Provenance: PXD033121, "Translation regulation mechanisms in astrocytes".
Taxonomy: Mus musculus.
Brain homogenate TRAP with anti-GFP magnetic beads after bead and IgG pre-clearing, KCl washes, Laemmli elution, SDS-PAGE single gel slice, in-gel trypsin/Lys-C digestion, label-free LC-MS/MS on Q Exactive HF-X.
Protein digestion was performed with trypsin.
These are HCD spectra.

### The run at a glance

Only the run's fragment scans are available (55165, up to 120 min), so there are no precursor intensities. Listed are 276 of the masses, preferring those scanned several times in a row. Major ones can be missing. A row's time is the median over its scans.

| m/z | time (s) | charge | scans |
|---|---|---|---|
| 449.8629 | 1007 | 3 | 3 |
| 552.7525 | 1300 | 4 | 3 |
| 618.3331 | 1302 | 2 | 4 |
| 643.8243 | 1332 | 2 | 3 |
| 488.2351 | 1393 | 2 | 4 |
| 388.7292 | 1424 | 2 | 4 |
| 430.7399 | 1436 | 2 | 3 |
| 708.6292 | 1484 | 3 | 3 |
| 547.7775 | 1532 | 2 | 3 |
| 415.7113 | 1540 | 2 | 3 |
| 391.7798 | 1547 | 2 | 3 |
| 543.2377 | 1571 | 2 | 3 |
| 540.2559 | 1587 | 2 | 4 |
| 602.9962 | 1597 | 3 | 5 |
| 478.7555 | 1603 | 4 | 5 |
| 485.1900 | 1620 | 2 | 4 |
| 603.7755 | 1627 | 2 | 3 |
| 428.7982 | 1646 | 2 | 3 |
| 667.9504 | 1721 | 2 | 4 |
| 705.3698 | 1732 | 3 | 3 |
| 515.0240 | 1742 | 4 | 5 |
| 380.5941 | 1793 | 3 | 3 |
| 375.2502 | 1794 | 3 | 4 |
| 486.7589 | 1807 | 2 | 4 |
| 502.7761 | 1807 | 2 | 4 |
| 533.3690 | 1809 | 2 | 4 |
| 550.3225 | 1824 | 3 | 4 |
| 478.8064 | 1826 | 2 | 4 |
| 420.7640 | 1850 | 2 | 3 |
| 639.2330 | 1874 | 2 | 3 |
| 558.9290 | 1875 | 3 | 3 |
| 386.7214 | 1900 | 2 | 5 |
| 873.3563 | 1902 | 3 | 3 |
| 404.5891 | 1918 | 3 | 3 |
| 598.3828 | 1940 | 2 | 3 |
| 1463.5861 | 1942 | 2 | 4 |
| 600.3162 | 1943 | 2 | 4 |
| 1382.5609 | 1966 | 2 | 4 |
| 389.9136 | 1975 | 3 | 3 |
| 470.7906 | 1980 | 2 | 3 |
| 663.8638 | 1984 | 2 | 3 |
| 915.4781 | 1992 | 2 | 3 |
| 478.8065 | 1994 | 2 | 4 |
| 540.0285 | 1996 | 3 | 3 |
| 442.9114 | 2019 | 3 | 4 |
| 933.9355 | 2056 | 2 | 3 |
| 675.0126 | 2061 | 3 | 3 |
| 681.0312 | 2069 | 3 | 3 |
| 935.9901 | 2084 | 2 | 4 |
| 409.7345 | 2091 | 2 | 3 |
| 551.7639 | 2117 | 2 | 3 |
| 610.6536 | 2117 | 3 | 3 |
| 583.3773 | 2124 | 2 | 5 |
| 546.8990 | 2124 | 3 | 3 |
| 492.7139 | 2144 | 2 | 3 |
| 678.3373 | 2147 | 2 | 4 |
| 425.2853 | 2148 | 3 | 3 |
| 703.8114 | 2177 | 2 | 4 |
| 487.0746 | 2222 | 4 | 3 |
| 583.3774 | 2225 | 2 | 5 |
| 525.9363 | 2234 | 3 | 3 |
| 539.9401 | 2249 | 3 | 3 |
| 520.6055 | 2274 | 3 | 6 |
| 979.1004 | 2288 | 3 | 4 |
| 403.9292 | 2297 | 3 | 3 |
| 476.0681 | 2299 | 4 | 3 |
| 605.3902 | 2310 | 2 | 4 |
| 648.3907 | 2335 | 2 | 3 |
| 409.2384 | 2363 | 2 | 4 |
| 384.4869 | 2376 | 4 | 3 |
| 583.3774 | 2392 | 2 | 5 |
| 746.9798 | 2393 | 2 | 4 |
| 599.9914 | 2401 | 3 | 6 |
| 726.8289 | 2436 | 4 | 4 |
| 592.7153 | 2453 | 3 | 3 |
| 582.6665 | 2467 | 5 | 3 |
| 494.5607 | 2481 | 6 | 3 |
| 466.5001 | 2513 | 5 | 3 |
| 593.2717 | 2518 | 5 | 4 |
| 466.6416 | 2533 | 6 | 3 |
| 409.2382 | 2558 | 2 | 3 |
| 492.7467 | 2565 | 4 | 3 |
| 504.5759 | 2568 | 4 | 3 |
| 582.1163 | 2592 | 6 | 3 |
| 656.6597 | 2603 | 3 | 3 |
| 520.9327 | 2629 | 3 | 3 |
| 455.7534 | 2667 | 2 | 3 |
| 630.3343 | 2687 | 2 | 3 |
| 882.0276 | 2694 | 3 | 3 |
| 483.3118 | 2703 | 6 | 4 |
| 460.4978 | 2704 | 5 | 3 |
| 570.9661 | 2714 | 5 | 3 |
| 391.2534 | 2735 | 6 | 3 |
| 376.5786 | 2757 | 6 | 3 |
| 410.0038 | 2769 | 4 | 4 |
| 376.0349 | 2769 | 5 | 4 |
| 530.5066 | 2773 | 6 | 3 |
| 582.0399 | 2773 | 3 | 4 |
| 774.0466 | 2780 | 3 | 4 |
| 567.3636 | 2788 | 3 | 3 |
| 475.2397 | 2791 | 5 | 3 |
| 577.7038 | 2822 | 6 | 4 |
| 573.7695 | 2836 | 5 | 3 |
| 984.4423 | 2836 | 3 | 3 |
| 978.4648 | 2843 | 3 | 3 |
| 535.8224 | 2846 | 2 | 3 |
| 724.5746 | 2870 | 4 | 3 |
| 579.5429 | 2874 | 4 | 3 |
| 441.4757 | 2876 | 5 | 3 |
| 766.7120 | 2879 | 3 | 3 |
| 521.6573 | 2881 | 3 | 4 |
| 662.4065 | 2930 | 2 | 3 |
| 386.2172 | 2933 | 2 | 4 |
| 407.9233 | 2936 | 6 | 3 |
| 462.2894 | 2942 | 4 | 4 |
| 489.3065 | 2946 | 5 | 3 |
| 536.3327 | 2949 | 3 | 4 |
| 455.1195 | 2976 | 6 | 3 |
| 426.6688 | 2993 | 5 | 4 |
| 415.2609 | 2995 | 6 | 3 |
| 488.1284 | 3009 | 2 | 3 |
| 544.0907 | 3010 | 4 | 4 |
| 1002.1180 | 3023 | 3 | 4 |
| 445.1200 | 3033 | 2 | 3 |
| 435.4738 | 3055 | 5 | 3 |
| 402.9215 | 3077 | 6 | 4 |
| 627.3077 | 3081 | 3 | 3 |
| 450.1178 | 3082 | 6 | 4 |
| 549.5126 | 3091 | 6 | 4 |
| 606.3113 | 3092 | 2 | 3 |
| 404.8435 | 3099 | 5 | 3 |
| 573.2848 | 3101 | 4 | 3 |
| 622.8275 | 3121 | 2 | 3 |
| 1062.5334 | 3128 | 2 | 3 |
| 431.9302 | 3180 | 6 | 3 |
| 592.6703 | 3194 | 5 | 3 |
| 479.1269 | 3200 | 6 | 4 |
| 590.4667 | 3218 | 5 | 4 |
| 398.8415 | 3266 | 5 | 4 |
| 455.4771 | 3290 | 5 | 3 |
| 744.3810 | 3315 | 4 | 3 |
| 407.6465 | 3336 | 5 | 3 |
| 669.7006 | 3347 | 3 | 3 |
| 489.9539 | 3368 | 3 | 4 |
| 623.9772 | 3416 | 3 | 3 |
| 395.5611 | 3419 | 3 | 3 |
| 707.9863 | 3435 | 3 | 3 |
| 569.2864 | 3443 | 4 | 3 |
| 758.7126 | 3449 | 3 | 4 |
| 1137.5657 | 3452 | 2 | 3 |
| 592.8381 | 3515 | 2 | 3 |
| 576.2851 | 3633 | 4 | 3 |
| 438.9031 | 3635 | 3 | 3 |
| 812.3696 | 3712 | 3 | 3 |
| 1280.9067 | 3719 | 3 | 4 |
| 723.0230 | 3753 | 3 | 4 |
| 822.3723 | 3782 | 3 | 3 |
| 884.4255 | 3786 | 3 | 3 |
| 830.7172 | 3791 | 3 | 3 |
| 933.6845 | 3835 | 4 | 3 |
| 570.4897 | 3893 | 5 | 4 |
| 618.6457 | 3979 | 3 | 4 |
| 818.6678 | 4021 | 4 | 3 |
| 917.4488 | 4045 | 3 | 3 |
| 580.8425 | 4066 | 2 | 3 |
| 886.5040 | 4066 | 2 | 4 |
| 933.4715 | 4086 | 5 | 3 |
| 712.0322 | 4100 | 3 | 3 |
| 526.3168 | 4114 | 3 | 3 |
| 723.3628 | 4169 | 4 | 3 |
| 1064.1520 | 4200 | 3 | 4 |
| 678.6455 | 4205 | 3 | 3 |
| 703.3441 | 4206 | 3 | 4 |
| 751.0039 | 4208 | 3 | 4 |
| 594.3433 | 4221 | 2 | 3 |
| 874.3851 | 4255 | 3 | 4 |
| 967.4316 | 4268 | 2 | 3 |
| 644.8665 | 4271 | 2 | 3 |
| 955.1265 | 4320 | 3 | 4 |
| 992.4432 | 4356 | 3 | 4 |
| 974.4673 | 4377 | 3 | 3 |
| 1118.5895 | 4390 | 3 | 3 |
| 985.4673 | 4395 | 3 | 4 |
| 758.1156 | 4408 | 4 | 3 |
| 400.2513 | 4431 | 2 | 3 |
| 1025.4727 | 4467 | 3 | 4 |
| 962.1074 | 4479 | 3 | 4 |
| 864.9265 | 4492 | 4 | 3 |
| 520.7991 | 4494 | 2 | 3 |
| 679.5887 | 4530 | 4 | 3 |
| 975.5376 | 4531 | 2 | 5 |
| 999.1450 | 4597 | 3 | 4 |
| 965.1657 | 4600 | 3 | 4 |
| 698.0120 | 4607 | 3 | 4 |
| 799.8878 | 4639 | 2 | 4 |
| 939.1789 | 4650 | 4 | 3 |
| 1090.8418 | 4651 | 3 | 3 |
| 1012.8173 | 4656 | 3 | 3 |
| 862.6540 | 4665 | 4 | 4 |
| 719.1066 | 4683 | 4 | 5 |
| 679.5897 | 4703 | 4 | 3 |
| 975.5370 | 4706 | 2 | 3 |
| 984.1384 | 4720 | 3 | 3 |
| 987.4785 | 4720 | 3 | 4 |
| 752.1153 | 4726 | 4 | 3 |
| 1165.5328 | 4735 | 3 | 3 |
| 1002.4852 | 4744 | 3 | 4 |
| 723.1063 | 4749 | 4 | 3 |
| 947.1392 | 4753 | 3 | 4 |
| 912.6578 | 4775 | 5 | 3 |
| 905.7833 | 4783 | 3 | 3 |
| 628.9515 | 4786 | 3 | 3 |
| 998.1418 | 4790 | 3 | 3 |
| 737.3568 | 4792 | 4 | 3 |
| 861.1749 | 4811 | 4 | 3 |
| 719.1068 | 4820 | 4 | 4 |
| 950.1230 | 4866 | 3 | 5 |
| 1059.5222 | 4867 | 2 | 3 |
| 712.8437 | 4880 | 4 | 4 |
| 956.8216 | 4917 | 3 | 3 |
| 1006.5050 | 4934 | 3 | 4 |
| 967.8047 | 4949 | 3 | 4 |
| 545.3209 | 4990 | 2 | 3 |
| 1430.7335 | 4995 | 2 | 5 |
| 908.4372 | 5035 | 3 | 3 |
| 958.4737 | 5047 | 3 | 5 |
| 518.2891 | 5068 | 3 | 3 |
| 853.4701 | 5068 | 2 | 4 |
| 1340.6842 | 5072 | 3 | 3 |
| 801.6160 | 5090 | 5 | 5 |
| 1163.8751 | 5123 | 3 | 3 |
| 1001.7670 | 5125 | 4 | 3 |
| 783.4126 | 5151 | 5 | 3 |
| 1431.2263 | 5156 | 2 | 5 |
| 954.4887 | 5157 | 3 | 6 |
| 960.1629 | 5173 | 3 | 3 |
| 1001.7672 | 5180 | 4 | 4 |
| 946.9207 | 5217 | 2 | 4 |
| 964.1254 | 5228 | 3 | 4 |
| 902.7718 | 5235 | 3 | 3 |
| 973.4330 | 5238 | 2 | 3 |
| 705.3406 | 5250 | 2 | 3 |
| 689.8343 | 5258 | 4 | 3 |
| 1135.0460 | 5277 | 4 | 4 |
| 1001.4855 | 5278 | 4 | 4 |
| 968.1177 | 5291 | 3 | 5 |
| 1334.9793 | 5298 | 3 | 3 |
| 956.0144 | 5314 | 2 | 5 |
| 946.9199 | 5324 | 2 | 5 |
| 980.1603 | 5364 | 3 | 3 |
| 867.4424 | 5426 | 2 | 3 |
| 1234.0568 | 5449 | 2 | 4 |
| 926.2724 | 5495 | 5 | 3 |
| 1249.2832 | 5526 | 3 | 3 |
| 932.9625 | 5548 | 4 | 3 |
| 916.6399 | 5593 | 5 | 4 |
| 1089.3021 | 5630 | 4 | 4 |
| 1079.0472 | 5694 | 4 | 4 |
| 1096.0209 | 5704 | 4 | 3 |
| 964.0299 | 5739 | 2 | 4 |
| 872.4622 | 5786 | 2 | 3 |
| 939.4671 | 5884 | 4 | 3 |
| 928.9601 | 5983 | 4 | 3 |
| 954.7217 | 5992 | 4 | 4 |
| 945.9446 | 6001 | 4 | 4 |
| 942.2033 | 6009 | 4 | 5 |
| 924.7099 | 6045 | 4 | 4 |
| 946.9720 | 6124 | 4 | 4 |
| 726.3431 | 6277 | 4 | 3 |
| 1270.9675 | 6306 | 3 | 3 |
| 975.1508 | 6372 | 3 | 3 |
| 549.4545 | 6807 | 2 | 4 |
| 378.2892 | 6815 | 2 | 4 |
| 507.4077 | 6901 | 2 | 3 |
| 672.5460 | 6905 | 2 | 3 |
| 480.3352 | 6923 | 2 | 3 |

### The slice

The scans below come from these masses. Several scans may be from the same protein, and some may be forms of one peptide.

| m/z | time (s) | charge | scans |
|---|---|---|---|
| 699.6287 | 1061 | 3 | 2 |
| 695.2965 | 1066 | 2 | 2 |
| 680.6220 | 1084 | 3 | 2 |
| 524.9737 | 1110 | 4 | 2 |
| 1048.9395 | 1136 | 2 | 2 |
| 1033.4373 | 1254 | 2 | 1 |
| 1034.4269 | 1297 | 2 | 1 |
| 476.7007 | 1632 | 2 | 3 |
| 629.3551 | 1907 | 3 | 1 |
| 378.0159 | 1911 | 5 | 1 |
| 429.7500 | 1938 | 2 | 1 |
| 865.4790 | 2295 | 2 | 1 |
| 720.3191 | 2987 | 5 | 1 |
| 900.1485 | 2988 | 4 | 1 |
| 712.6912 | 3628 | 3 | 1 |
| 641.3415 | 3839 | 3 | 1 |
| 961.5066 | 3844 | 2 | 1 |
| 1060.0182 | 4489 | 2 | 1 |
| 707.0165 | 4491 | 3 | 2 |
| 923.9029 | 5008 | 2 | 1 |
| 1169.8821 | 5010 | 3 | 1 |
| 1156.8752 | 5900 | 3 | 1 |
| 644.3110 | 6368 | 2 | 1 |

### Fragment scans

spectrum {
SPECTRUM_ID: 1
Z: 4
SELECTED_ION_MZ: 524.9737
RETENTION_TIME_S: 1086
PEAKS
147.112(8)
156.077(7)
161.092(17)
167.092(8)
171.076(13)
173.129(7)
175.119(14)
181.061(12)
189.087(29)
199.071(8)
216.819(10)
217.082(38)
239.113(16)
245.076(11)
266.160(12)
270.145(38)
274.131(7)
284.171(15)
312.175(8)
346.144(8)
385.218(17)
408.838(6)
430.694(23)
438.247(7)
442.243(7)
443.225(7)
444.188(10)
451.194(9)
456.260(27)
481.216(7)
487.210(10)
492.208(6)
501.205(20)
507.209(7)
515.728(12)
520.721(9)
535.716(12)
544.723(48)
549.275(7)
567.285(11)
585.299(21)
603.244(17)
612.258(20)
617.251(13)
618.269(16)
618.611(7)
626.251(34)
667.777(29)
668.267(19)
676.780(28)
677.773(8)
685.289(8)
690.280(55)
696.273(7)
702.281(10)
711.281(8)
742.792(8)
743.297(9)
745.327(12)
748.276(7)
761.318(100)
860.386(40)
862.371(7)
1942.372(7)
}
First choice: DEYE[+57.0215]RHNSYTC[+57.0215]EATHK (35%); alternatively DEYERH[+57.0215]NSYTC[+57.0215]EATHK (25%)
Source protein: Immunoglobulin kappa constant (Igkc, P01837), if the peptide is right
Fragment ions, assuming the first: {"b8++": 544.723, "a2": 217.082, "b9++": 626.251, "b10-H2O++": 667.777, "b10++": 676.780, "y4": 456.260, "y5": 585.299, "b7++": 501.205, "b10-NH3++": 668.267, "y3": 385.218, "y14+++": 618.269, "int TH": 239.113, "y2": 284.171, "b9-H2O++": 617.251, "y6": 745.327, "b8-H2O++": 535.716, "y2-H2O": 266.160, "b2": 245.076, "y5-H2O": 567.285, "b6++": 444.188, "precursor-NH3++++": 520.721, "y1": 147.112, "b11-NH3++": 748.276, "y4-H2O": 438.247, "b7-H2O++": 492.208}

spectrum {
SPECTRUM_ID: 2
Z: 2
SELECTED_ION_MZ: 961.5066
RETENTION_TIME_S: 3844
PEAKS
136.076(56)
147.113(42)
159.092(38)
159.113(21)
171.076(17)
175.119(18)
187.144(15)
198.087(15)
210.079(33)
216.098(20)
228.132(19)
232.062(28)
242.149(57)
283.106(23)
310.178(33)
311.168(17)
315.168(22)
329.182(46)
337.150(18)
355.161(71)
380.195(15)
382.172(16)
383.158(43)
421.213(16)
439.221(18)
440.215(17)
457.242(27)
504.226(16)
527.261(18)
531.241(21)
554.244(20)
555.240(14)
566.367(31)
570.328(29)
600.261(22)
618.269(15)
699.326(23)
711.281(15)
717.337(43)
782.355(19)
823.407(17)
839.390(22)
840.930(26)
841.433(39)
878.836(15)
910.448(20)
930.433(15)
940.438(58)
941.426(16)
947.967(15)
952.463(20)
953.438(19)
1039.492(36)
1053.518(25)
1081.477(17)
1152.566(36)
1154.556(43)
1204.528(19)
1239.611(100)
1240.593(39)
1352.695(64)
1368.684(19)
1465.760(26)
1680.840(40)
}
First choice: LQSQLLSIEKEVDEYK (99%)
Source protein: Dynamin-1 (Dnm1, P39053)
Fragment ions: {"y10": 1239.611, "y11": 1352.695, "b2": 242.149, "immonium Y": 136.076, "b3": 329.182, "y1": 147.113, "y14": 1680.840, "y14++ iso1": 841.433, "y9": 1152.566, "y8": 1039.492, "y2": 310.178, "b5": 570.328, "b4": 457.242, "y12": 1465.760, "y14++": 840.930, "y4": 554.244, "int QS": 216.098, "y7": 910.448, "y6": 782.355, "y3": 439.221, "b3-H2O": 311.168, "b4-NH3": 440.215, "y3-H2O": 421.213, "int QS-H2O": 198.087}

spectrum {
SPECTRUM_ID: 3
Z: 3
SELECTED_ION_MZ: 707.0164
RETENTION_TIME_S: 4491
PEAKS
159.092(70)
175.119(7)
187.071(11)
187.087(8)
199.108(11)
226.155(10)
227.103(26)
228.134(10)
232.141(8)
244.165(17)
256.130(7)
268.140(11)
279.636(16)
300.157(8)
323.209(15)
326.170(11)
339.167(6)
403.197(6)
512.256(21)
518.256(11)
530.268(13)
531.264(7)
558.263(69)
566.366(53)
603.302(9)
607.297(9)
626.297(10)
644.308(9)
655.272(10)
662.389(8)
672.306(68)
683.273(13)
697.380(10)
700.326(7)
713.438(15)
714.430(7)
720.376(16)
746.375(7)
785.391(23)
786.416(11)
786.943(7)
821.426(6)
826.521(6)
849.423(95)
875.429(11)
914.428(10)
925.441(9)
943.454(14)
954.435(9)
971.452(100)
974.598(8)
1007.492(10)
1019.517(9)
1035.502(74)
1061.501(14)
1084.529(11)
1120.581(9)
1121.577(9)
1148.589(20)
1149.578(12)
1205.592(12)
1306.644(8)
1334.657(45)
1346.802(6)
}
First choice: [-17.0265]-QRPGQGLEWIGEINPNDGR (99%)
Source protein: Ig heavy chain V region TEPC 1017 (P03980)
Fragment ions: {"y9": 971.452, "b8": 849.423, "b9": 1035.502, "immonium W": 159.092, "y5": 558.263, "y6": 672.306, "b12": 1334.657, "y7": 785.391, "b10": 1148.589, "y5++": 279.636, "b7": 720.376, "b11": 1205.592, "b2": 268.140, "int GE": 187.071, "b9++": 518.256, "y10": 1084.529, "y8": 914.428, "y6-NH3": 655.272, "int IN": 228.134, "b6": 607.297, "b11++": 603.302, "y9-NH3": 954.435, "y2": 232.141, "int GLE": 300.157, "y12++": 700.326, "y1": 175.119, "a8": 821.426}

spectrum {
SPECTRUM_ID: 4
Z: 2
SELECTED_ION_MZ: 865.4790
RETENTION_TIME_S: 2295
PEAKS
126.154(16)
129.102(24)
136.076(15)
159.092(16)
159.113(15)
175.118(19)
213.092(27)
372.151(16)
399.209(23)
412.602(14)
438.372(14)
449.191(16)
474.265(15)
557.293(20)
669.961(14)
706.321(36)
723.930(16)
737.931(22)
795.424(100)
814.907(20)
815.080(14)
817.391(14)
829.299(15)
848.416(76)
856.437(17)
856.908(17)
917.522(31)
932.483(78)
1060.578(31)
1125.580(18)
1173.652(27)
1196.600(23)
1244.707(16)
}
First choice: ITAAEALKHPWISHR (99%)
Source protein: Calcium/calmodulin-dependent protein kinase type II subunit alpha (Camk2a, P11798)
Fragment ions: {"y6": 795.424, "y7": 932.483, "y8": 1060.578, "b9-H2O": 917.522, "y9": 1173.652, "y3": 399.209, "b6": 557.293, "y1": 175.118, "y10": 1244.707, "immonium W": 159.092}

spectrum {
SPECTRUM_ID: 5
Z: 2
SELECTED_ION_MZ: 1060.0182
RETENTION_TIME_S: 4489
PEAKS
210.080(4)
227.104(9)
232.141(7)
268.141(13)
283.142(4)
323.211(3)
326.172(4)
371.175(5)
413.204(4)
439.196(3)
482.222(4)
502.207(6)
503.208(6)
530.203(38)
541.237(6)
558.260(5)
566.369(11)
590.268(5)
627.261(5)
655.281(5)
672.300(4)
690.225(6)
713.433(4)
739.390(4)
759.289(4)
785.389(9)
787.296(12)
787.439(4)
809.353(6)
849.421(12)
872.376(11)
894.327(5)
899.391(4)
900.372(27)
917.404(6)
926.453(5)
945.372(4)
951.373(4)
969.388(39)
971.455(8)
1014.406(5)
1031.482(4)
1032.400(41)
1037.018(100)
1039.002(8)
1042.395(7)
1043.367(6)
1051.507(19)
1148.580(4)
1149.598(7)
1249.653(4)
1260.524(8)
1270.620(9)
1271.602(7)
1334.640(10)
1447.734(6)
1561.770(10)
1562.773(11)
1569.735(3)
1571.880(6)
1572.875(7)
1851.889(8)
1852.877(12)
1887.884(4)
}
Same neutral mass as scan 3, at another charge and at about the same time. The peaks in common include scan 3's b8, b10, b12, y2, y5, y6, y7 and y9.
First choice: [-17.0265]-QRPGQGLEWIGEINPNDGR (90%)
Source protein: Ig heavy chain V region TEPC 1017 (P03980)
Fragment ions: {"precursor-NH3++": 1051.507, "b2": 268.141, "b8": 849.421, "y17 iso1": 1852.877, "b14 iso1": 1562.773, "b14": 1561.770, "b12": 1334.640, "y11": 1270.620, "y7": 785.389, "y9": 971.455, "y17": 1851.889, "y2": 232.141, "y5-NH3": 541.237, "b13": 1447.734, "y6-NH3": 655.281, "y17++": 926.453, "b6-NH3": 590.268, "y5": 558.260, "b10": 1148.580, "y6": 672.300, "b17": 1887.884, "int PGQ": 283.142, "y14": 1569.735}

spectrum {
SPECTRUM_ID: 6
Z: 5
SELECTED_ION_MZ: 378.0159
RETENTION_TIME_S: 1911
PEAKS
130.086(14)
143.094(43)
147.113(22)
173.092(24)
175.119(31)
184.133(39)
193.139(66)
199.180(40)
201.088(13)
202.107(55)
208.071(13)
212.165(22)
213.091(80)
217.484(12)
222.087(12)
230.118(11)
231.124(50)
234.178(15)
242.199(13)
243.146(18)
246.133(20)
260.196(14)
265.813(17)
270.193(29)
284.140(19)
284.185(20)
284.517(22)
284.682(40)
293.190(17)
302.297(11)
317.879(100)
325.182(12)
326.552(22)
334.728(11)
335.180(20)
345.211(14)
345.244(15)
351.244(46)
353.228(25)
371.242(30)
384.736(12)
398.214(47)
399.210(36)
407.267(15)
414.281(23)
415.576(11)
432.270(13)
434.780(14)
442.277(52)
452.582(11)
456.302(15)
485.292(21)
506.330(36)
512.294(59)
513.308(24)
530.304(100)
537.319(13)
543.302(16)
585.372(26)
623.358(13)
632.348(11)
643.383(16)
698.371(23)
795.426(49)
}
Relative to scan 4, the neutral mass is about 156.10 Da heavier. Shared peaks include scan 4's y1, y3 and y6.
First choice: RITAAEALKHPWISHR (99%)
Source protein: Calcium/calmodulin-dependent protein kinase type II subunit alpha (Camk2a, P11798)
Fragment ions: {"y4": 512.294, "b4": 442.277, "y6": 795.426, "y6++": 398.214, "y3": 399.210, "y1": 175.119, "b3": 371.242, "b2": 270.193, "b3-H2O": 353.228, "b5": 513.308, "a4": 414.281, "y5": 698.371, "y6+++": 265.813, "a2": 242.199, "b10-H2O++": 537.319, "y10+++": 415.576}

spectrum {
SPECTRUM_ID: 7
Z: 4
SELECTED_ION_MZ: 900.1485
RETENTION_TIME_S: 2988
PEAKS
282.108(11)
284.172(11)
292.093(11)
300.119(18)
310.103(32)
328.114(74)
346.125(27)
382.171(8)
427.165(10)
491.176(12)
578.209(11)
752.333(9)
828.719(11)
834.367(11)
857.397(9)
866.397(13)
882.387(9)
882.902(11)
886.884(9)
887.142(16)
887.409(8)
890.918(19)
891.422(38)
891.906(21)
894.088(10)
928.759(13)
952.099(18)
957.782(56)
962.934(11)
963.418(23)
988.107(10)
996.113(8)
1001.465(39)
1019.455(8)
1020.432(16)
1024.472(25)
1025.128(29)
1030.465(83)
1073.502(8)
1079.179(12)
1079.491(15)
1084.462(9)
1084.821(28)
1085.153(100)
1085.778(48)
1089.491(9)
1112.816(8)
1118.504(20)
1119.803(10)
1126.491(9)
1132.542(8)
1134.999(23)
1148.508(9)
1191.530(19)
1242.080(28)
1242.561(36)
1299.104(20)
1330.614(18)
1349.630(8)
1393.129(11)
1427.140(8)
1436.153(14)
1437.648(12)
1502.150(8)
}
First choice: [+42.0106]-DSTYSMSSTLTLTKDEYERHNSYTC[+57.0215]EATHK (50%)
Source protein: Immunoglobulin kappa constant (Igkc, P01837), if the peptide is right
Fragment ions: {"y27+++ iso1": 1085.153, "y26+++": 1030.465, "b3-H2O": 328.114, "y24+++": 957.782, "y25+++": 1001.465, "b21-H2O++": 1242.561, "y20++": 1242.080, "y27+++": 1084.821, "b3": 346.125, "y18++": 1134.999, "y28+++": 1118.504, "y19++": 1191.530, "y16++": 1020.432, "y24++": 1436.153, "y23+++": 928.759, "b4-H2O": 491.176, "y2": 284.172, "b5-H2O": 578.209, "y15++": 962.934, "y12++": 752.333, "y17++": 1084.462, "y18-NH3++": 1126.491, "b24++": 1427.140}

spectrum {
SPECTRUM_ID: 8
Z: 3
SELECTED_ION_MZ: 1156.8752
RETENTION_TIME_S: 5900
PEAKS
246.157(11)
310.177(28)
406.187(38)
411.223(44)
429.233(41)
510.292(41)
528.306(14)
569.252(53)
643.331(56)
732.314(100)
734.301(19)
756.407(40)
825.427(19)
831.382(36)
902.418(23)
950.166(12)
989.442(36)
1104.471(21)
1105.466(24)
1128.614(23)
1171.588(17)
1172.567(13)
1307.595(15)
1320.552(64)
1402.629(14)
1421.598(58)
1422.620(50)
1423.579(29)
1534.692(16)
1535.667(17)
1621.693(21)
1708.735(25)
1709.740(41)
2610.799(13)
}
First choice: ATLTVDKSSSTAHM[+15.9949]ELRSLTSEDSAVYYC[+57.0215]AR picked at isotope +3 (85%); alternatively ATLTVDKSSSTAH[+15.9949]MELRSLTSEDSAVYYC[+57.0215]AR picked at isotope +3 (5%)
Source protein: Immunoglobulin heavy variable V1-20 (Ighv1-20, A0A0A6YX66)
Fragment ions, assuming the first: {"y5": 732.314, "y11": 1320.552, "y12": 1421.598, "y4": 569.252, "int LTVD": 429.233, "y3": 406.187, "y6": 831.382, "y8": 989.442, "y9 iso1": 1105.466, "y7": 902.418, "y14": 1621.693, "y9": 1104.471, "y13": 1534.692, "b22-H2O++": 1172.567, "y2": 246.157}

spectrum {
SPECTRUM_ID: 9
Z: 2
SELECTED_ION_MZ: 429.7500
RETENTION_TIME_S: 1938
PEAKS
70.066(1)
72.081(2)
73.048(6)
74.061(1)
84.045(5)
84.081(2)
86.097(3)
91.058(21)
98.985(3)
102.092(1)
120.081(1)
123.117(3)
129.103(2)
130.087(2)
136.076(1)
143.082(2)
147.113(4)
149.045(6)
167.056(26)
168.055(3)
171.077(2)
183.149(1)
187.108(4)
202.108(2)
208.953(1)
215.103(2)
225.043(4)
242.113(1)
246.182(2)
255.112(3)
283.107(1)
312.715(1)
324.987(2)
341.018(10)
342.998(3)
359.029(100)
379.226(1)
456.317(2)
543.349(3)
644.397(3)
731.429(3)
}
First choice: [+26.0157]-TSTSPIVK (40%)
Source protein: Immunoglobulin kappa constant (Igkc, P01837), if the peptide is right
Fragment ions: {"y1": 147.113, "a2": 187.108, "y5": 543.349, "immonium L/I": 86.097, "y7": 731.429, "y6": 644.397, "b2": 215.103, "y4": 456.317, "y1-H2O": 129.103, "immonium V": 72.081, "immonium K-NH3": 84.081, "y2": 246.182, "y1-NH3": 130.087, "immonium P": 70.066, "immonium T": 74.061}

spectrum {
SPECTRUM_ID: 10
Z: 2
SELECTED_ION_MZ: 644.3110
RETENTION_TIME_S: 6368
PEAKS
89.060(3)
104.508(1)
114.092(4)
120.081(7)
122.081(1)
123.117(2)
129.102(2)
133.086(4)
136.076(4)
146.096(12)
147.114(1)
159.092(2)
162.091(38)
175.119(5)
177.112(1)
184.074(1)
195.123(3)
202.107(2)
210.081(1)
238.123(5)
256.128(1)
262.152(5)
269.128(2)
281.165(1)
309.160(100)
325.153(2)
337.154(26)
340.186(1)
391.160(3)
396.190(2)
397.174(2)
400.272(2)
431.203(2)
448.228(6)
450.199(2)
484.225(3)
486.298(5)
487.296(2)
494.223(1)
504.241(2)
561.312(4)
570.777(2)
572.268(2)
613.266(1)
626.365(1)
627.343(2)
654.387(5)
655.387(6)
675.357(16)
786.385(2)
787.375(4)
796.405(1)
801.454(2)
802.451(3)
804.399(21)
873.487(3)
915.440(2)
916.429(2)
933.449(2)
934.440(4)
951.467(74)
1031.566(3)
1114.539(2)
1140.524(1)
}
First choice: [+26.0157]-FYFENLWSR (80%)
Source protein: Calcium/calmodulin-dependent protein kinase type II subunit alpha (Camk2a, P11798), if the peptide is right
Fragment ions: {"a2": 309.160, "y7": 951.467, "b2": 337.154, "y6": 804.399, "y5": 675.357, "a1": 146.096, "immonium F": 120.081, "y3": 448.228, "y1": 175.119, "y2": 262.152, "y4": 561.312, "immonium Y": 136.076, "y7-NH3": 934.440, "y6-NH3": 787.375, "b3": 484.225, "int FEN": 391.160, "y6-H2O": 786.385, "y3-NH3": 431.203, "y7-H2O": 933.449, "int FENL": 504.241, "y8": 1114.539, "immonium W": 159.092, "b4": 613.266, "y4++": 281.165}

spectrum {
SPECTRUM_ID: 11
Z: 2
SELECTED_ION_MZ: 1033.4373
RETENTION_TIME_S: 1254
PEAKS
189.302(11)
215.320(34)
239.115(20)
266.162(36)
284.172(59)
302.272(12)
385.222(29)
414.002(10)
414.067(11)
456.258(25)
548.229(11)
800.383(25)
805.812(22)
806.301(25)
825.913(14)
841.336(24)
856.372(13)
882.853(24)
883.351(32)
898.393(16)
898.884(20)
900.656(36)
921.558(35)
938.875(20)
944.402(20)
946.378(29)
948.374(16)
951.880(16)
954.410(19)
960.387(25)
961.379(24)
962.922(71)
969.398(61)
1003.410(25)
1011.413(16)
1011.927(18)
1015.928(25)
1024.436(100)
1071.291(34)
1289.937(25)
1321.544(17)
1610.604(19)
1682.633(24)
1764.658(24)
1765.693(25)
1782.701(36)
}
First choice: [+26.0157]-DEYERHNSYTC[+57.0215]EATHK (90%)
Source protein: Immunoglobulin kappa constant (Igkc, P01837)
Fragment ions: {"precursor-H2O++": 1024.436, "y15++": 962.922, "y2": 284.172, "b14": 1782.701, "y2-H2O": 266.162, "b14-NH3++": 883.351, "y3": 385.222, "b14-NH3": 1765.693, "y4": 456.258, "b15++": 960.387, "b13++": 841.336, "b14-H2O++": 882.853, "b12++": 805.812, "int TH": 239.115, "y15-NH3++": 954.410, "b12": 1610.604, "b10": 1321.544, "y14++": 898.393, "b15-NH3++": 951.880, "b6": 856.372}

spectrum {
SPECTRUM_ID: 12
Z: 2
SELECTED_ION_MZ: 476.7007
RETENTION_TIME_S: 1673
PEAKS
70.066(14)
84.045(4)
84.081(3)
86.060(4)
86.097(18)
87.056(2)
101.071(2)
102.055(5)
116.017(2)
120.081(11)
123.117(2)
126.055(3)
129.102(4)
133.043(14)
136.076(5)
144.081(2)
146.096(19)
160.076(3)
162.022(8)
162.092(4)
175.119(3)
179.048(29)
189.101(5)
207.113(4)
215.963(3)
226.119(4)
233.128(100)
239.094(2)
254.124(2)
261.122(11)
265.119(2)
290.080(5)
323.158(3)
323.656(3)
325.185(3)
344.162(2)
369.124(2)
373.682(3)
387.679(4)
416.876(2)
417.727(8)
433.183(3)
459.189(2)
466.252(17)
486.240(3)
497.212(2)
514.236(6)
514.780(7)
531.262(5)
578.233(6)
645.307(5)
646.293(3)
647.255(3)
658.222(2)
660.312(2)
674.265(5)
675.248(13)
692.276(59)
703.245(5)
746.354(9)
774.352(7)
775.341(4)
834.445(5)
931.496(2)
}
First choice: [+26.0157]-SFNRNEC[+57.0215] (55%)
Source protein: Immunoglobulin kappa constant (Igkc, P01837), if the peptide is right
Fragment ions: {"a2": 233.128, "y5": 692.276, "y1": 179.048, "immonium C(cam)": 133.043, "y5-NH3": 675.248, "b2": 261.122, "immonium F": 120.081, "a6": 746.354, "b6": 774.352, "y4": 578.233, "b4-NH3": 514.236, "immonium E": 102.055, "y5-H2O": 674.265, "b4": 531.262, "y2-H2O": 290.080, "b5": 645.307, "immonium E-H2O": 84.045, "a1": 86.060, "b6++": 387.679, "b5++": 323.158, "immonium N": 87.056}

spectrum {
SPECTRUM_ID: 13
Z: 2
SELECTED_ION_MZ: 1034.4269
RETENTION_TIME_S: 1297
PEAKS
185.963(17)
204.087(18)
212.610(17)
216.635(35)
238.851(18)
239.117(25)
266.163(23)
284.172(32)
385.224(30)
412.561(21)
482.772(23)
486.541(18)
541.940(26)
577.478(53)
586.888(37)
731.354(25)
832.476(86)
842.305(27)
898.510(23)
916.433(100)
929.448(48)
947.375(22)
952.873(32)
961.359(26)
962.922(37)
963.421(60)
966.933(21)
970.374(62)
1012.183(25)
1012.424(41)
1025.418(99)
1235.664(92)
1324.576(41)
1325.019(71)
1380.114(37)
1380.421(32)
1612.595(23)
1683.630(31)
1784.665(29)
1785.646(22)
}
First choice: [+27.9949]-DEYERHNSYTC[+57.0215]EATHK (30%)
Source protein: Immunoglobulin kappa constant (Igkc, P01837), if the peptide is right
Fragment ions: {"precursor-H2O++": 1025.418, "y15++ iso1": 963.421, "y15++": 962.922, "y2": 284.172, "b15-NH3++": 952.873, "b13": 1683.630, "y3": 385.224, "b14": 1784.665, "b13++": 842.305, "b15++": 961.359, "y2-H2O": 266.163, "b12": 1612.595}

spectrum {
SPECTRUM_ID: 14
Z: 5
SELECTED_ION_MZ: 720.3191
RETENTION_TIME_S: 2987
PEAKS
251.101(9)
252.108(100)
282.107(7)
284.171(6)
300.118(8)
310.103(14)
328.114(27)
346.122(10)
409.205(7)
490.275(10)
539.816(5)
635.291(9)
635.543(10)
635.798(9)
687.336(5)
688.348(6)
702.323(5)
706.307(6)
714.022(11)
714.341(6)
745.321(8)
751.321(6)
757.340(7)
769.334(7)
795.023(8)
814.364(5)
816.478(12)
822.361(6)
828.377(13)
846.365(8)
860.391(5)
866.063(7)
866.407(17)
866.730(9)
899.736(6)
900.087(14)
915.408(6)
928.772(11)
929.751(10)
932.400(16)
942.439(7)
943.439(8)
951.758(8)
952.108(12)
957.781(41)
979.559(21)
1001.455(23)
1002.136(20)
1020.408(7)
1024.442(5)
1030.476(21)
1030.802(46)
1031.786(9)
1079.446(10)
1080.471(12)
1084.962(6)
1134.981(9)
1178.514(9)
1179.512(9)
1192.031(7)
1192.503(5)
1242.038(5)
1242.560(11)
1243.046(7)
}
First choice: [+42.0106]-DSTYSMSSTLTLTKDEYERHNSYTC[+57.0215]EATHK (30%)
Source protein: Immunoglobulin kappa constant (Igkc, P01837), if the peptide is right
Fragment ions: {"y24+++": 957.781, "b3-H2O": 328.114, "y25+++": 1001.455, "y26+++": 1030.476, "y20+++": 828.377, "b21-H2O++": 1242.560, "y23+++": 928.772, "y9-NH3": 1079.446, "b3": 346.122, "y18++": 1134.981, "b24+++": 951.758, "y7": 846.365, "y6": 745.321, "b21-NH3++": 1243.046, "y21+++": 866.063, "y2": 284.171, "y10-H2O": 1192.503}

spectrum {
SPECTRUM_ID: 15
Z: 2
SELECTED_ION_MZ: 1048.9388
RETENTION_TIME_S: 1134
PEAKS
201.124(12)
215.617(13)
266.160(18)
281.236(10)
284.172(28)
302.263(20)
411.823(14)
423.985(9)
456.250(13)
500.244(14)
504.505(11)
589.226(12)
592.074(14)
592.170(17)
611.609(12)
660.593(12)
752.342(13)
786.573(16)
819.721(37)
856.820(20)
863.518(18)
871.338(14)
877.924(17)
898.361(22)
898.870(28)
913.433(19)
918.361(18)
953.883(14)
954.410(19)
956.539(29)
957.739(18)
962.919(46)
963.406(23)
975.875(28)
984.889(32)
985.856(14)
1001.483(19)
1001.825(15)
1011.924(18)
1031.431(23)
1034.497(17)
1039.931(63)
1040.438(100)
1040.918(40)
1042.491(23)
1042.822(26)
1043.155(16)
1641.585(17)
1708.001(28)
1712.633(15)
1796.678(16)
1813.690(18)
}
First choice: no confident match

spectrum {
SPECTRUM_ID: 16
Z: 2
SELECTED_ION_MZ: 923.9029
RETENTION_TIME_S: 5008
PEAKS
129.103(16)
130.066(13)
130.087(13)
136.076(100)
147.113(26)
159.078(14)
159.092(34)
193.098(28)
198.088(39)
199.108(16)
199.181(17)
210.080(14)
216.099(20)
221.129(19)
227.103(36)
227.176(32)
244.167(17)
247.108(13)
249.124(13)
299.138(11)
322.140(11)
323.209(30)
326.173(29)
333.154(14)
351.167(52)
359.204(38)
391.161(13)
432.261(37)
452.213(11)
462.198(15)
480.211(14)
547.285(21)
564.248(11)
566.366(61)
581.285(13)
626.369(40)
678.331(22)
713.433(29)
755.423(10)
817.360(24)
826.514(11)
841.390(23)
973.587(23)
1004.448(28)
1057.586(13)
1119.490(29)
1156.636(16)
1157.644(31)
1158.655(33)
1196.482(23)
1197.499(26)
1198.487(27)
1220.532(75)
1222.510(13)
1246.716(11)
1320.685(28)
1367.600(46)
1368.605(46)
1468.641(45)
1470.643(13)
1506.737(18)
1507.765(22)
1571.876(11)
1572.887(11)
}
First choice: ASGYTFTDYYMN[+0.9840]WVK (99%)
Source protein: Ig heavy chain V region AC38 205.12 (P06330)
Fragment ions: {"immonium Y": 136.076, "y9": 1220.532, "y10 iso1": 1368.605, "y10": 1367.600, "y11": 1468.641, "b3-H2O": 198.088, "y3": 432.261, "immonium W": 159.092, "y8": 1119.490, "y7": 1004.448, "y1": 147.113, "y6": 841.390, "y5": 678.331, "y4": 547.285, "b3": 216.099, "y1-H2O": 129.103, "b5-H2O": 462.198, "b5": 480.211, "b2": 159.078, "y1-NH3": 130.087, "int GYT": 322.140, "a5": 452.213}

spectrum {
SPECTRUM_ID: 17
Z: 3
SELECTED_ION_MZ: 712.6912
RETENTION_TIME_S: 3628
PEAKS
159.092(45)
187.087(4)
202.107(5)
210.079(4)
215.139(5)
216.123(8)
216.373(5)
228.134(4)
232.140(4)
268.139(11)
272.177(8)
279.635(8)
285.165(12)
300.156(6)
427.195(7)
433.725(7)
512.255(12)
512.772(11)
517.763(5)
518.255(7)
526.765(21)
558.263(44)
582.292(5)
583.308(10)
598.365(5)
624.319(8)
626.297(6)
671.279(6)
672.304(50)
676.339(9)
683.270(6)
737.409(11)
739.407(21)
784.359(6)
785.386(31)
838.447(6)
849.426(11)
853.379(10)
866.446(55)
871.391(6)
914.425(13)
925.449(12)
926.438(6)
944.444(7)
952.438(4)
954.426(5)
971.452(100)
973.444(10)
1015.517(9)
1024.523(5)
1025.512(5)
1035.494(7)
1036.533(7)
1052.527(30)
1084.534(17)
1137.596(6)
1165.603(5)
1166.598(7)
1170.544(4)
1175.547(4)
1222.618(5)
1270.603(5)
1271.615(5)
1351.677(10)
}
Against scan 3, this peptide measures about 17.02 Da heavier. Recurring here: that scan's y2, y5, y5++, y6, y7, y8, y9 and y10. Shifted by that mass: scan 3's b2 to 285.165, b6 to 624.319, b7 to 737.409, b8 to 866.446, b9 to 1052.527.
First choice: QRPGQGLEWIGEINPNDGR (99%)
Source protein: Ig heavy chain V region TEPC 1017 (P03980)
Fragment ions: {"y9": 971.452, "b8": 866.446, "y6": 672.304, "immonium W": 159.092, "y5": 558.263, "y7": 785.386, "b9": 1052.527, "b9++": 526.765, "y10": 1084.534, "y8": 914.425, "b2": 285.165, "b7": 737.409, "y15++": 849.426, "b2-NH3": 268.139, "b12": 1351.677, "b10++": 583.308, "b12++": 676.339, "y5++": 279.635, "b6": 624.319, "b9-NH3": 1035.494, "b17-NH3++": 944.444, "b8++": 433.725, "b9-NH3++": 518.255, "b10 iso1": 1166.598, "y17++": 926.438, "int GLE": 300.156, "a8": 838.447, "y9-NH3": 954.426, "b10": 1165.603, "y11 iso1": 1271.615, "a9": 1024.523, "b11": 1222.618, "y11": 1270.603, "b9-H2O++": 517.763, "y2": 232.140, "int IN": 228.134}

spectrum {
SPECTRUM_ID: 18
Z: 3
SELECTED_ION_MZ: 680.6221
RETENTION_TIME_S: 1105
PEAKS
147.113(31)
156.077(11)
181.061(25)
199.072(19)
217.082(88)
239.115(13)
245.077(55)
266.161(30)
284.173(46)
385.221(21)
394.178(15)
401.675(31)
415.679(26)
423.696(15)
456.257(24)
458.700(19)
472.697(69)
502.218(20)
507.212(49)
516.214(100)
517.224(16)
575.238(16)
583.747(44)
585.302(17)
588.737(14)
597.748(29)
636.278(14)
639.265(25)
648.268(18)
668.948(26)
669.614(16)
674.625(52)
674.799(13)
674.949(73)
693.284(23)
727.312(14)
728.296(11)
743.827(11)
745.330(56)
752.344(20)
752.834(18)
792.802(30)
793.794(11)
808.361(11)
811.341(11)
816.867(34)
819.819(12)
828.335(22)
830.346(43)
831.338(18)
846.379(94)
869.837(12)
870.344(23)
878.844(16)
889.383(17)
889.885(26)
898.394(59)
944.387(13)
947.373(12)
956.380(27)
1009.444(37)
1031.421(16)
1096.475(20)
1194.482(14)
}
Compared with scan 11, this peptide measures about 26.02 Da lighter. Recurring here: that scan's y2, y3, y4 and y14++. Moved by the same mass, divided by the ion's charge: that scan's b6 to 830.346, b12++ to 792.802, b13++ to 828.335, b15++ to 947.373.
First choice: DEYERHNSYTC[+57.0215]EATHK (99%)
Source protein: Immunoglobulin kappa constant (Igkc, P01837)
Fragment ions: {"b8++": 516.214, "y7": 846.379, "a2": 217.082, "precursor-NH3+++": 674.949, "b7++": 472.697, "y14++": 898.394, "y6": 745.330, "b2": 245.077, "precursor-H2O+++": 674.625, "b8-H2O++": 507.212, "y2": 284.173, "b6": 830.346, "y8": 1009.444, "y13++": 816.867, "y1": 147.113, "y2-H2O": 266.161, "b12++": 792.802, "b9++": 597.748, "y14-NH3++": 889.885, "b6++": 415.679, "b10-H2O++": 639.265, "y4": 456.257, "b5": 693.284, "b14-NH3++": 870.344, "b13++": 828.335, "y3": 385.221, "y9": 1096.475, "y12++": 752.344, "b10++": 648.268, "y14-H2O++": 889.383, "y5": 585.302, "b8": 1031.421, "b14++": 878.844, "y7++": 423.696, "b9": 1194.482, "b9-H2O++": 588.737, "y6-H2O": 727.312, "b7": 944.387, "int TH": 239.115, "b15++": 947.373, "b14-H2O++": 869.837, "b13-NH3++": 819.819, "y13-NH3++": 808.361, "y12-NH3++": 743.827}

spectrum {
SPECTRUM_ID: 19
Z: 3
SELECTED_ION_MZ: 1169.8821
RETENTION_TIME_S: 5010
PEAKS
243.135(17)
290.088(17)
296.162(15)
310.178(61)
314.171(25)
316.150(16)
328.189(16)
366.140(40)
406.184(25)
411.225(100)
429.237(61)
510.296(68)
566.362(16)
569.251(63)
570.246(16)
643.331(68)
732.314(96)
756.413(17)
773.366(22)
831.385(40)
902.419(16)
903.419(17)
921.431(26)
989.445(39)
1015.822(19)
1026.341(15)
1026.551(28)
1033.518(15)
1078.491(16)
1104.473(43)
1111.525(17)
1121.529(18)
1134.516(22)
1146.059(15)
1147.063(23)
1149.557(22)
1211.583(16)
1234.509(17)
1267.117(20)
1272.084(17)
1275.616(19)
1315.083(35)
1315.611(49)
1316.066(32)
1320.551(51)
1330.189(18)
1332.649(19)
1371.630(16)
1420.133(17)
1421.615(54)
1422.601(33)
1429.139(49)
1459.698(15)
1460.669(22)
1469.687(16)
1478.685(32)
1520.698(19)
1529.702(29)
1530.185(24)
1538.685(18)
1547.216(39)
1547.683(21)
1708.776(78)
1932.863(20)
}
First choice: [+42.0106]-ATLTVDKSSSTAHM[+15.9949]ELRSLTSEDSAVYYC[+57.0215]AR (35%)
Source protein: Immunoglobulin heavy variable V1-20 (Ighv1-20, A0A0A6YX66), if the peptide is right
Fragment ions: {"b4-H2O": 411.225, "y5": 732.314, "b5-H2O": 510.296, "b6": 643.331, "y4": 569.251, "b4": 429.237, "b3-H2O": 310.178, "y12": 1421.615, "y11": 1320.551, "y9": 1104.473, "y6": 831.385, "y8": 989.445, "y3": 406.184, "int EL": 243.135, "y7 iso1": 903.419, "int TVD": 316.150, "y7": 902.419, "b3": 328.189}

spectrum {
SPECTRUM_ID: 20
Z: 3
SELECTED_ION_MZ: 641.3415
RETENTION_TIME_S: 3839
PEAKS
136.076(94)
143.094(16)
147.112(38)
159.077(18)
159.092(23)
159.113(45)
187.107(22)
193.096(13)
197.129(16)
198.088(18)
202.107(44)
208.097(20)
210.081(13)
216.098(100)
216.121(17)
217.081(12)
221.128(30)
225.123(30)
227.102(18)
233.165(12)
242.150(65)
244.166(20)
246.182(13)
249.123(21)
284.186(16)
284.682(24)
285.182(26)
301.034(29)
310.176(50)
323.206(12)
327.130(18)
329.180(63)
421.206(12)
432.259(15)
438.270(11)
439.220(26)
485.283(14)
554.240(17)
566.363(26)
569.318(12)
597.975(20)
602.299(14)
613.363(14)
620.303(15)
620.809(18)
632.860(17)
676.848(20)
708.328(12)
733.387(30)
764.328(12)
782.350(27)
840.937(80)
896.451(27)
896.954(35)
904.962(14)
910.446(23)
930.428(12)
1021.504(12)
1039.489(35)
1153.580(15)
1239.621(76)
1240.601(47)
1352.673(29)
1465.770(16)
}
The same neutral mass as scan 2, at another charge and at about the same time. Recurring here: scan 2's y4, y6, y7, y8, y10, y11, y12 and y14++.
First choice: LQSQLLSIEKEVDEYK (99%)
Source protein: Dynamin-1 (Dnm1, P39053)
Fragment ions: {"int QS": 216.098, "immonium Y": 136.076, "y14++": 840.937, "y10": 1239.621, "b2": 242.150, "b3": 329.180, "y2": 310.176, "y1": 147.112, "y15-NH3++ iso1": 896.954, "y8": 1039.489, "b2-NH3": 225.123, "y12++": 733.387, "y11": 1352.673, "y6": 782.350, "y15-NH3++": 896.451, "y3": 439.220, "y7": 910.446, "y11++": 676.848, "int QS-H2O": 198.088, "y10++ iso1": 620.809, "y4": 554.240, "y12": 1465.770, "y10++": 620.303, "y15++": 904.962, "y3-H2O": 421.206, "y6-H2O": 764.328}

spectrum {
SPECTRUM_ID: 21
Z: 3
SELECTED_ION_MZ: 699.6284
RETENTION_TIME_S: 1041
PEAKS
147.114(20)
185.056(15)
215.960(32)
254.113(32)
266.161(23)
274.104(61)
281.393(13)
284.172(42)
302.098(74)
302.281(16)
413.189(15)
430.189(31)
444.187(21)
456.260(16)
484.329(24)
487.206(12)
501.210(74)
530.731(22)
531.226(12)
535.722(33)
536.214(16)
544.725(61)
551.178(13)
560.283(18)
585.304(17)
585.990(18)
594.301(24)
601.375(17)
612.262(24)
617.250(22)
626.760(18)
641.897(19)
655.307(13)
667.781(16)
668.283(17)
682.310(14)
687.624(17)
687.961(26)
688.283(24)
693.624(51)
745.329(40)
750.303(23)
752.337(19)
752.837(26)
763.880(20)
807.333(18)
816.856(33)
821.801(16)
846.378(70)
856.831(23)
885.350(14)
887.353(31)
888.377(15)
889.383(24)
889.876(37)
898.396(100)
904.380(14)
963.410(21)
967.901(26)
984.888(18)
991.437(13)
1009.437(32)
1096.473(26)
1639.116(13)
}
Against scan 18, this peptide measures about 57.02 Da heavier. The peaks in common include that scan's y5, y6, y7, y8, y9, y12++, y13++ and y14++. Moved by the same mass, divided by the ion's charge: scan 18's b2 to 302.098, b5 to 750.303, b6 to 887.353, b6++ to 444.187, b7++ to 501.210.
First choice: [+57.0215]-DEYERHNSYTC[+57.0215]EATHK (55%); alternatively DE[+57.0215]YERHNSYTC[+57.0215]EATHK (10%); alternatively D[+57.0215]EYERHNSYTC[+57.0215]EATHK (10%)
Source protein: Immunoglobulin kappa constant (Igkc, P01837), if the peptide is right
Fragment ions, assuming the first: {"y14++": 898.396, "b2": 302.098, "b7++": 501.210, "y7": 846.378, "a2": 274.104, "b8++": 544.725, "precursor-H2O+++": 693.624, "y2": 284.172, "y6": 745.329, "y14-NH3++": 889.876, "y13++": 816.856, "b8-H2O++": 535.722, "y8": 1009.437, "b6": 887.353, "y9": 1096.473, "y12++ iso1": 752.837, "y14-H2O++": 889.383, "b13++": 856.831, "y2-H2O": 266.161, "b5": 750.303, "b9-H2O++": 617.250, "b6++": 444.187, "y1": 147.114, "y12++": 752.337, "b10-H2O++ iso1": 668.283, "y5": 585.304, "y4": 456.260, "b8-NH3++": 536.214, "b10-H2O++": 667.781, "y8-H2O": 991.437}

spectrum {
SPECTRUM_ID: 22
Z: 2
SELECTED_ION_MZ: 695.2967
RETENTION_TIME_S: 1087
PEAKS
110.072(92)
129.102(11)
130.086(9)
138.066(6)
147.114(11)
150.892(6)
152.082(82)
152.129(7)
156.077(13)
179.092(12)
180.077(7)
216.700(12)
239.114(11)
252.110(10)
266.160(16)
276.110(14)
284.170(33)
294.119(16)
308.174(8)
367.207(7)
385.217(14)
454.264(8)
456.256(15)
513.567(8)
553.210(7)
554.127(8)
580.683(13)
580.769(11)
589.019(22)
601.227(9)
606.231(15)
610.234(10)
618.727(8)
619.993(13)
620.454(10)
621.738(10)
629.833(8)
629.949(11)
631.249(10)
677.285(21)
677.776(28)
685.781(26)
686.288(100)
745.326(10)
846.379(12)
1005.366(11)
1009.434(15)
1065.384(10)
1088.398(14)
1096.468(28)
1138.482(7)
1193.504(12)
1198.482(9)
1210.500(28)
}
Relative to scan 18, the neutral mass is about 650.27 Da lighter. The peaks in common include that scan's y1, y2, y3, y4, y6, y7, y8 and y9. Shifted by that mass: that scan's b6 to 180.077 (b1 here), b7 to 294.119 (b2 here).
First choice: [+42.0106]-HNSYTC[+57.0215]EATHK (90%)
Source protein: Immunoglobulin kappa constant (Igkc, P01837)
Fragment ions: {"precursor-H2O++": 686.288, "immonium H": 110.072, "a1": 152.082, "y2": 284.170, "y10": 1210.500, "y9": 1096.468, "y2-H2O": 266.160, "b2": 294.119, "y4": 456.256, "y8": 1009.434, "b2-H2O": 276.110, "b9-H2O": 1088.398, "y3": 385.217, "y7": 846.379, "y10-NH3": 1193.504, "y1": 147.114, "int TH": 239.114, "b8": 1005.366, "y1-H2O": 129.102, "y6": 745.326, "y1-NH3": 130.086, "y3-H2O": 367.207, "b1": 180.077}

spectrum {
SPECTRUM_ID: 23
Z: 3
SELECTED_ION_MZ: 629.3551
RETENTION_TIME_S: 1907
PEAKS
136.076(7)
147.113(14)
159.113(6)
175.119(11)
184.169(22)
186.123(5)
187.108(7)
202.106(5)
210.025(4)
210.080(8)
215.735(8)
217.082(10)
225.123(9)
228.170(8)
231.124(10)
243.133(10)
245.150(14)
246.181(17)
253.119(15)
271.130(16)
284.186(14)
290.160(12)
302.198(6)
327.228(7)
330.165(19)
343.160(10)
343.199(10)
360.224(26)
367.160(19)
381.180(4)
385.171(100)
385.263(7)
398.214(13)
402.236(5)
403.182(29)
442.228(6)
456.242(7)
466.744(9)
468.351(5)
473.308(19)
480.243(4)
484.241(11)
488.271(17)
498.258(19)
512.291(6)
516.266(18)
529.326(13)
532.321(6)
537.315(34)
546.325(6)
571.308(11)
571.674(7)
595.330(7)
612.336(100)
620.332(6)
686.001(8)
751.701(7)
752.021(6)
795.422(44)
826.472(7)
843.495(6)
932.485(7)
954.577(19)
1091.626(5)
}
Same neutral mass as scan 6, in a different charge state and at about the same time. Shared peaks include scan 6's y1, y4, y6 and y6++.
First choice: RITAAEALKHPWISHR (90%)
Source protein: Calcium/calmodulin-dependent protein kinase type II subunit alpha (Camk2a, P11798)
Fragment ions: {"y6": 795.422, "b10-H2O++": 537.315, "b9": 954.577, "y6++": 398.214, "y1": 175.119, "y7++": 466.744, "b8": 826.472, "y7": 932.485, "b10++": 546.325, "y4": 512.291, "b3++": 186.123, "b10": 1091.626}

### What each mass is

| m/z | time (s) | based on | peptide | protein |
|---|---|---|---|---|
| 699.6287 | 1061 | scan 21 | [+57.0215]-DEYERHNSYTC[+57.0215]EATHK (uncertain) | Igkc, if the peptide is right |
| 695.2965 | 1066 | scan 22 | [+42.0106]-HNSYTC[+57.0215]EATHK | Igkc |
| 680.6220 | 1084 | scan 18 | DEYERHNSYTC[+57.0215]EATHK | Igkc |
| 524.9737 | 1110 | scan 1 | DEYE[+57.0215]RHNSYTC[+57.0215]EATHK (only a guess) | Igkc, if the peptide is right |
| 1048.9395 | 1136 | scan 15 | unknown | - |
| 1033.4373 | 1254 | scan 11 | [+26.0157]-DEYERHNSYTC[+57.0215]EATHK | Igkc |
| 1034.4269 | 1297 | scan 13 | [+27.9949]-DEYERHNSYTC[+57.0215]EATHK (only a guess) | Igkc, if the peptide is right |
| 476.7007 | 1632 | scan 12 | [+26.0157]-SFNRNEC[+57.0215] (uncertain) | Igkc, if the peptide is right |
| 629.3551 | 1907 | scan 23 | RITAAEALKHPWISHR | Camk2a |
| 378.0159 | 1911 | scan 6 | RITAAEALKHPWISHR | Camk2a |
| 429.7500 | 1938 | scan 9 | [+26.0157]-TSTSPIVK (only a guess) | Igkc, if the peptide is right |
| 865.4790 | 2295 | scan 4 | ITAAEALKHPWISHR | Camk2a |
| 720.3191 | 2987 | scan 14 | [+42.0106]-DSTYSMSSTLTLTKDEYERHNSYTC[+57.0215]EATHK (only a guess) | Igkc, if the peptide is right |
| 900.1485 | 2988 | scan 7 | [+42.0106]-DSTYSMSSTLTLTKDEYERHNSYTC[+57.0215]EATHK (uncertain) | Igkc, if the peptide is right |
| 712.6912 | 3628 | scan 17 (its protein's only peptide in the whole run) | QRPGQGLEWIGEINPNDGR | Ig heavy chain V region TEPC 1017 (P03980) (rests on one peptide) |
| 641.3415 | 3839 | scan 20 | LQSQLLSIEKEVDEYK | Dnm1 |
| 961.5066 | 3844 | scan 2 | LQSQLLSIEKEVDEYK | Dnm1 |
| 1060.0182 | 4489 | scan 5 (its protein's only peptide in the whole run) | [-17.0265]-QRPGQGLEWIGEINPNDGR | Ig heavy chain V region TEPC 1017 (P03980) (rests on one peptide) |
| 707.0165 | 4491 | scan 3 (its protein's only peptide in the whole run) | [-17.0265]-QRPGQGLEWIGEINPNDGR | Ig heavy chain V region TEPC 1017 (P03980) (rests on one peptide) |
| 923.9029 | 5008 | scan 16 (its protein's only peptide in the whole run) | ASGYTFTDYYMN[+0.9840]WVK | Ig heavy chain V region AC38 205.12 (P06330) (rests on one peptide) |
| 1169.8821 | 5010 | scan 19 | [+42.0106]-ATLTVDKSSSTAHM[+15.9949]ELRSLTSEDSAVYYC[+57.0215]AR (only a guess) | Ighv1-20, if the peptide is right |
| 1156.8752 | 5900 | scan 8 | ATLTVDKSSSTAHM[+15.9949]ELRSLTSEDSAVYYC[+57.0215]AR picked at isotope +3 (site uncertain) | Ighv1-20 |
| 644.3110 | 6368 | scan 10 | [+26.0157]-FYFENLWSR (uncertain) | Camk2a, if the peptide is right |

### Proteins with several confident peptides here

- Scans 4, 6 and 23: 2 peptides of Calcium/calmodulin-dependent protein kinase type II subunit alpha (Camk2a, P11798). These scans cover residues 259-274 of its 478 residues. Scan 10 may belong here too.
- Scans 11, 18 and 22: 2 peptides of Immunoglobulin kappa constant (Igkc, P01837). These scans cover residues 77-92 of its 107 residues. Scans 1, 7, 9, 12, 13, 14 and 21 may belong here too.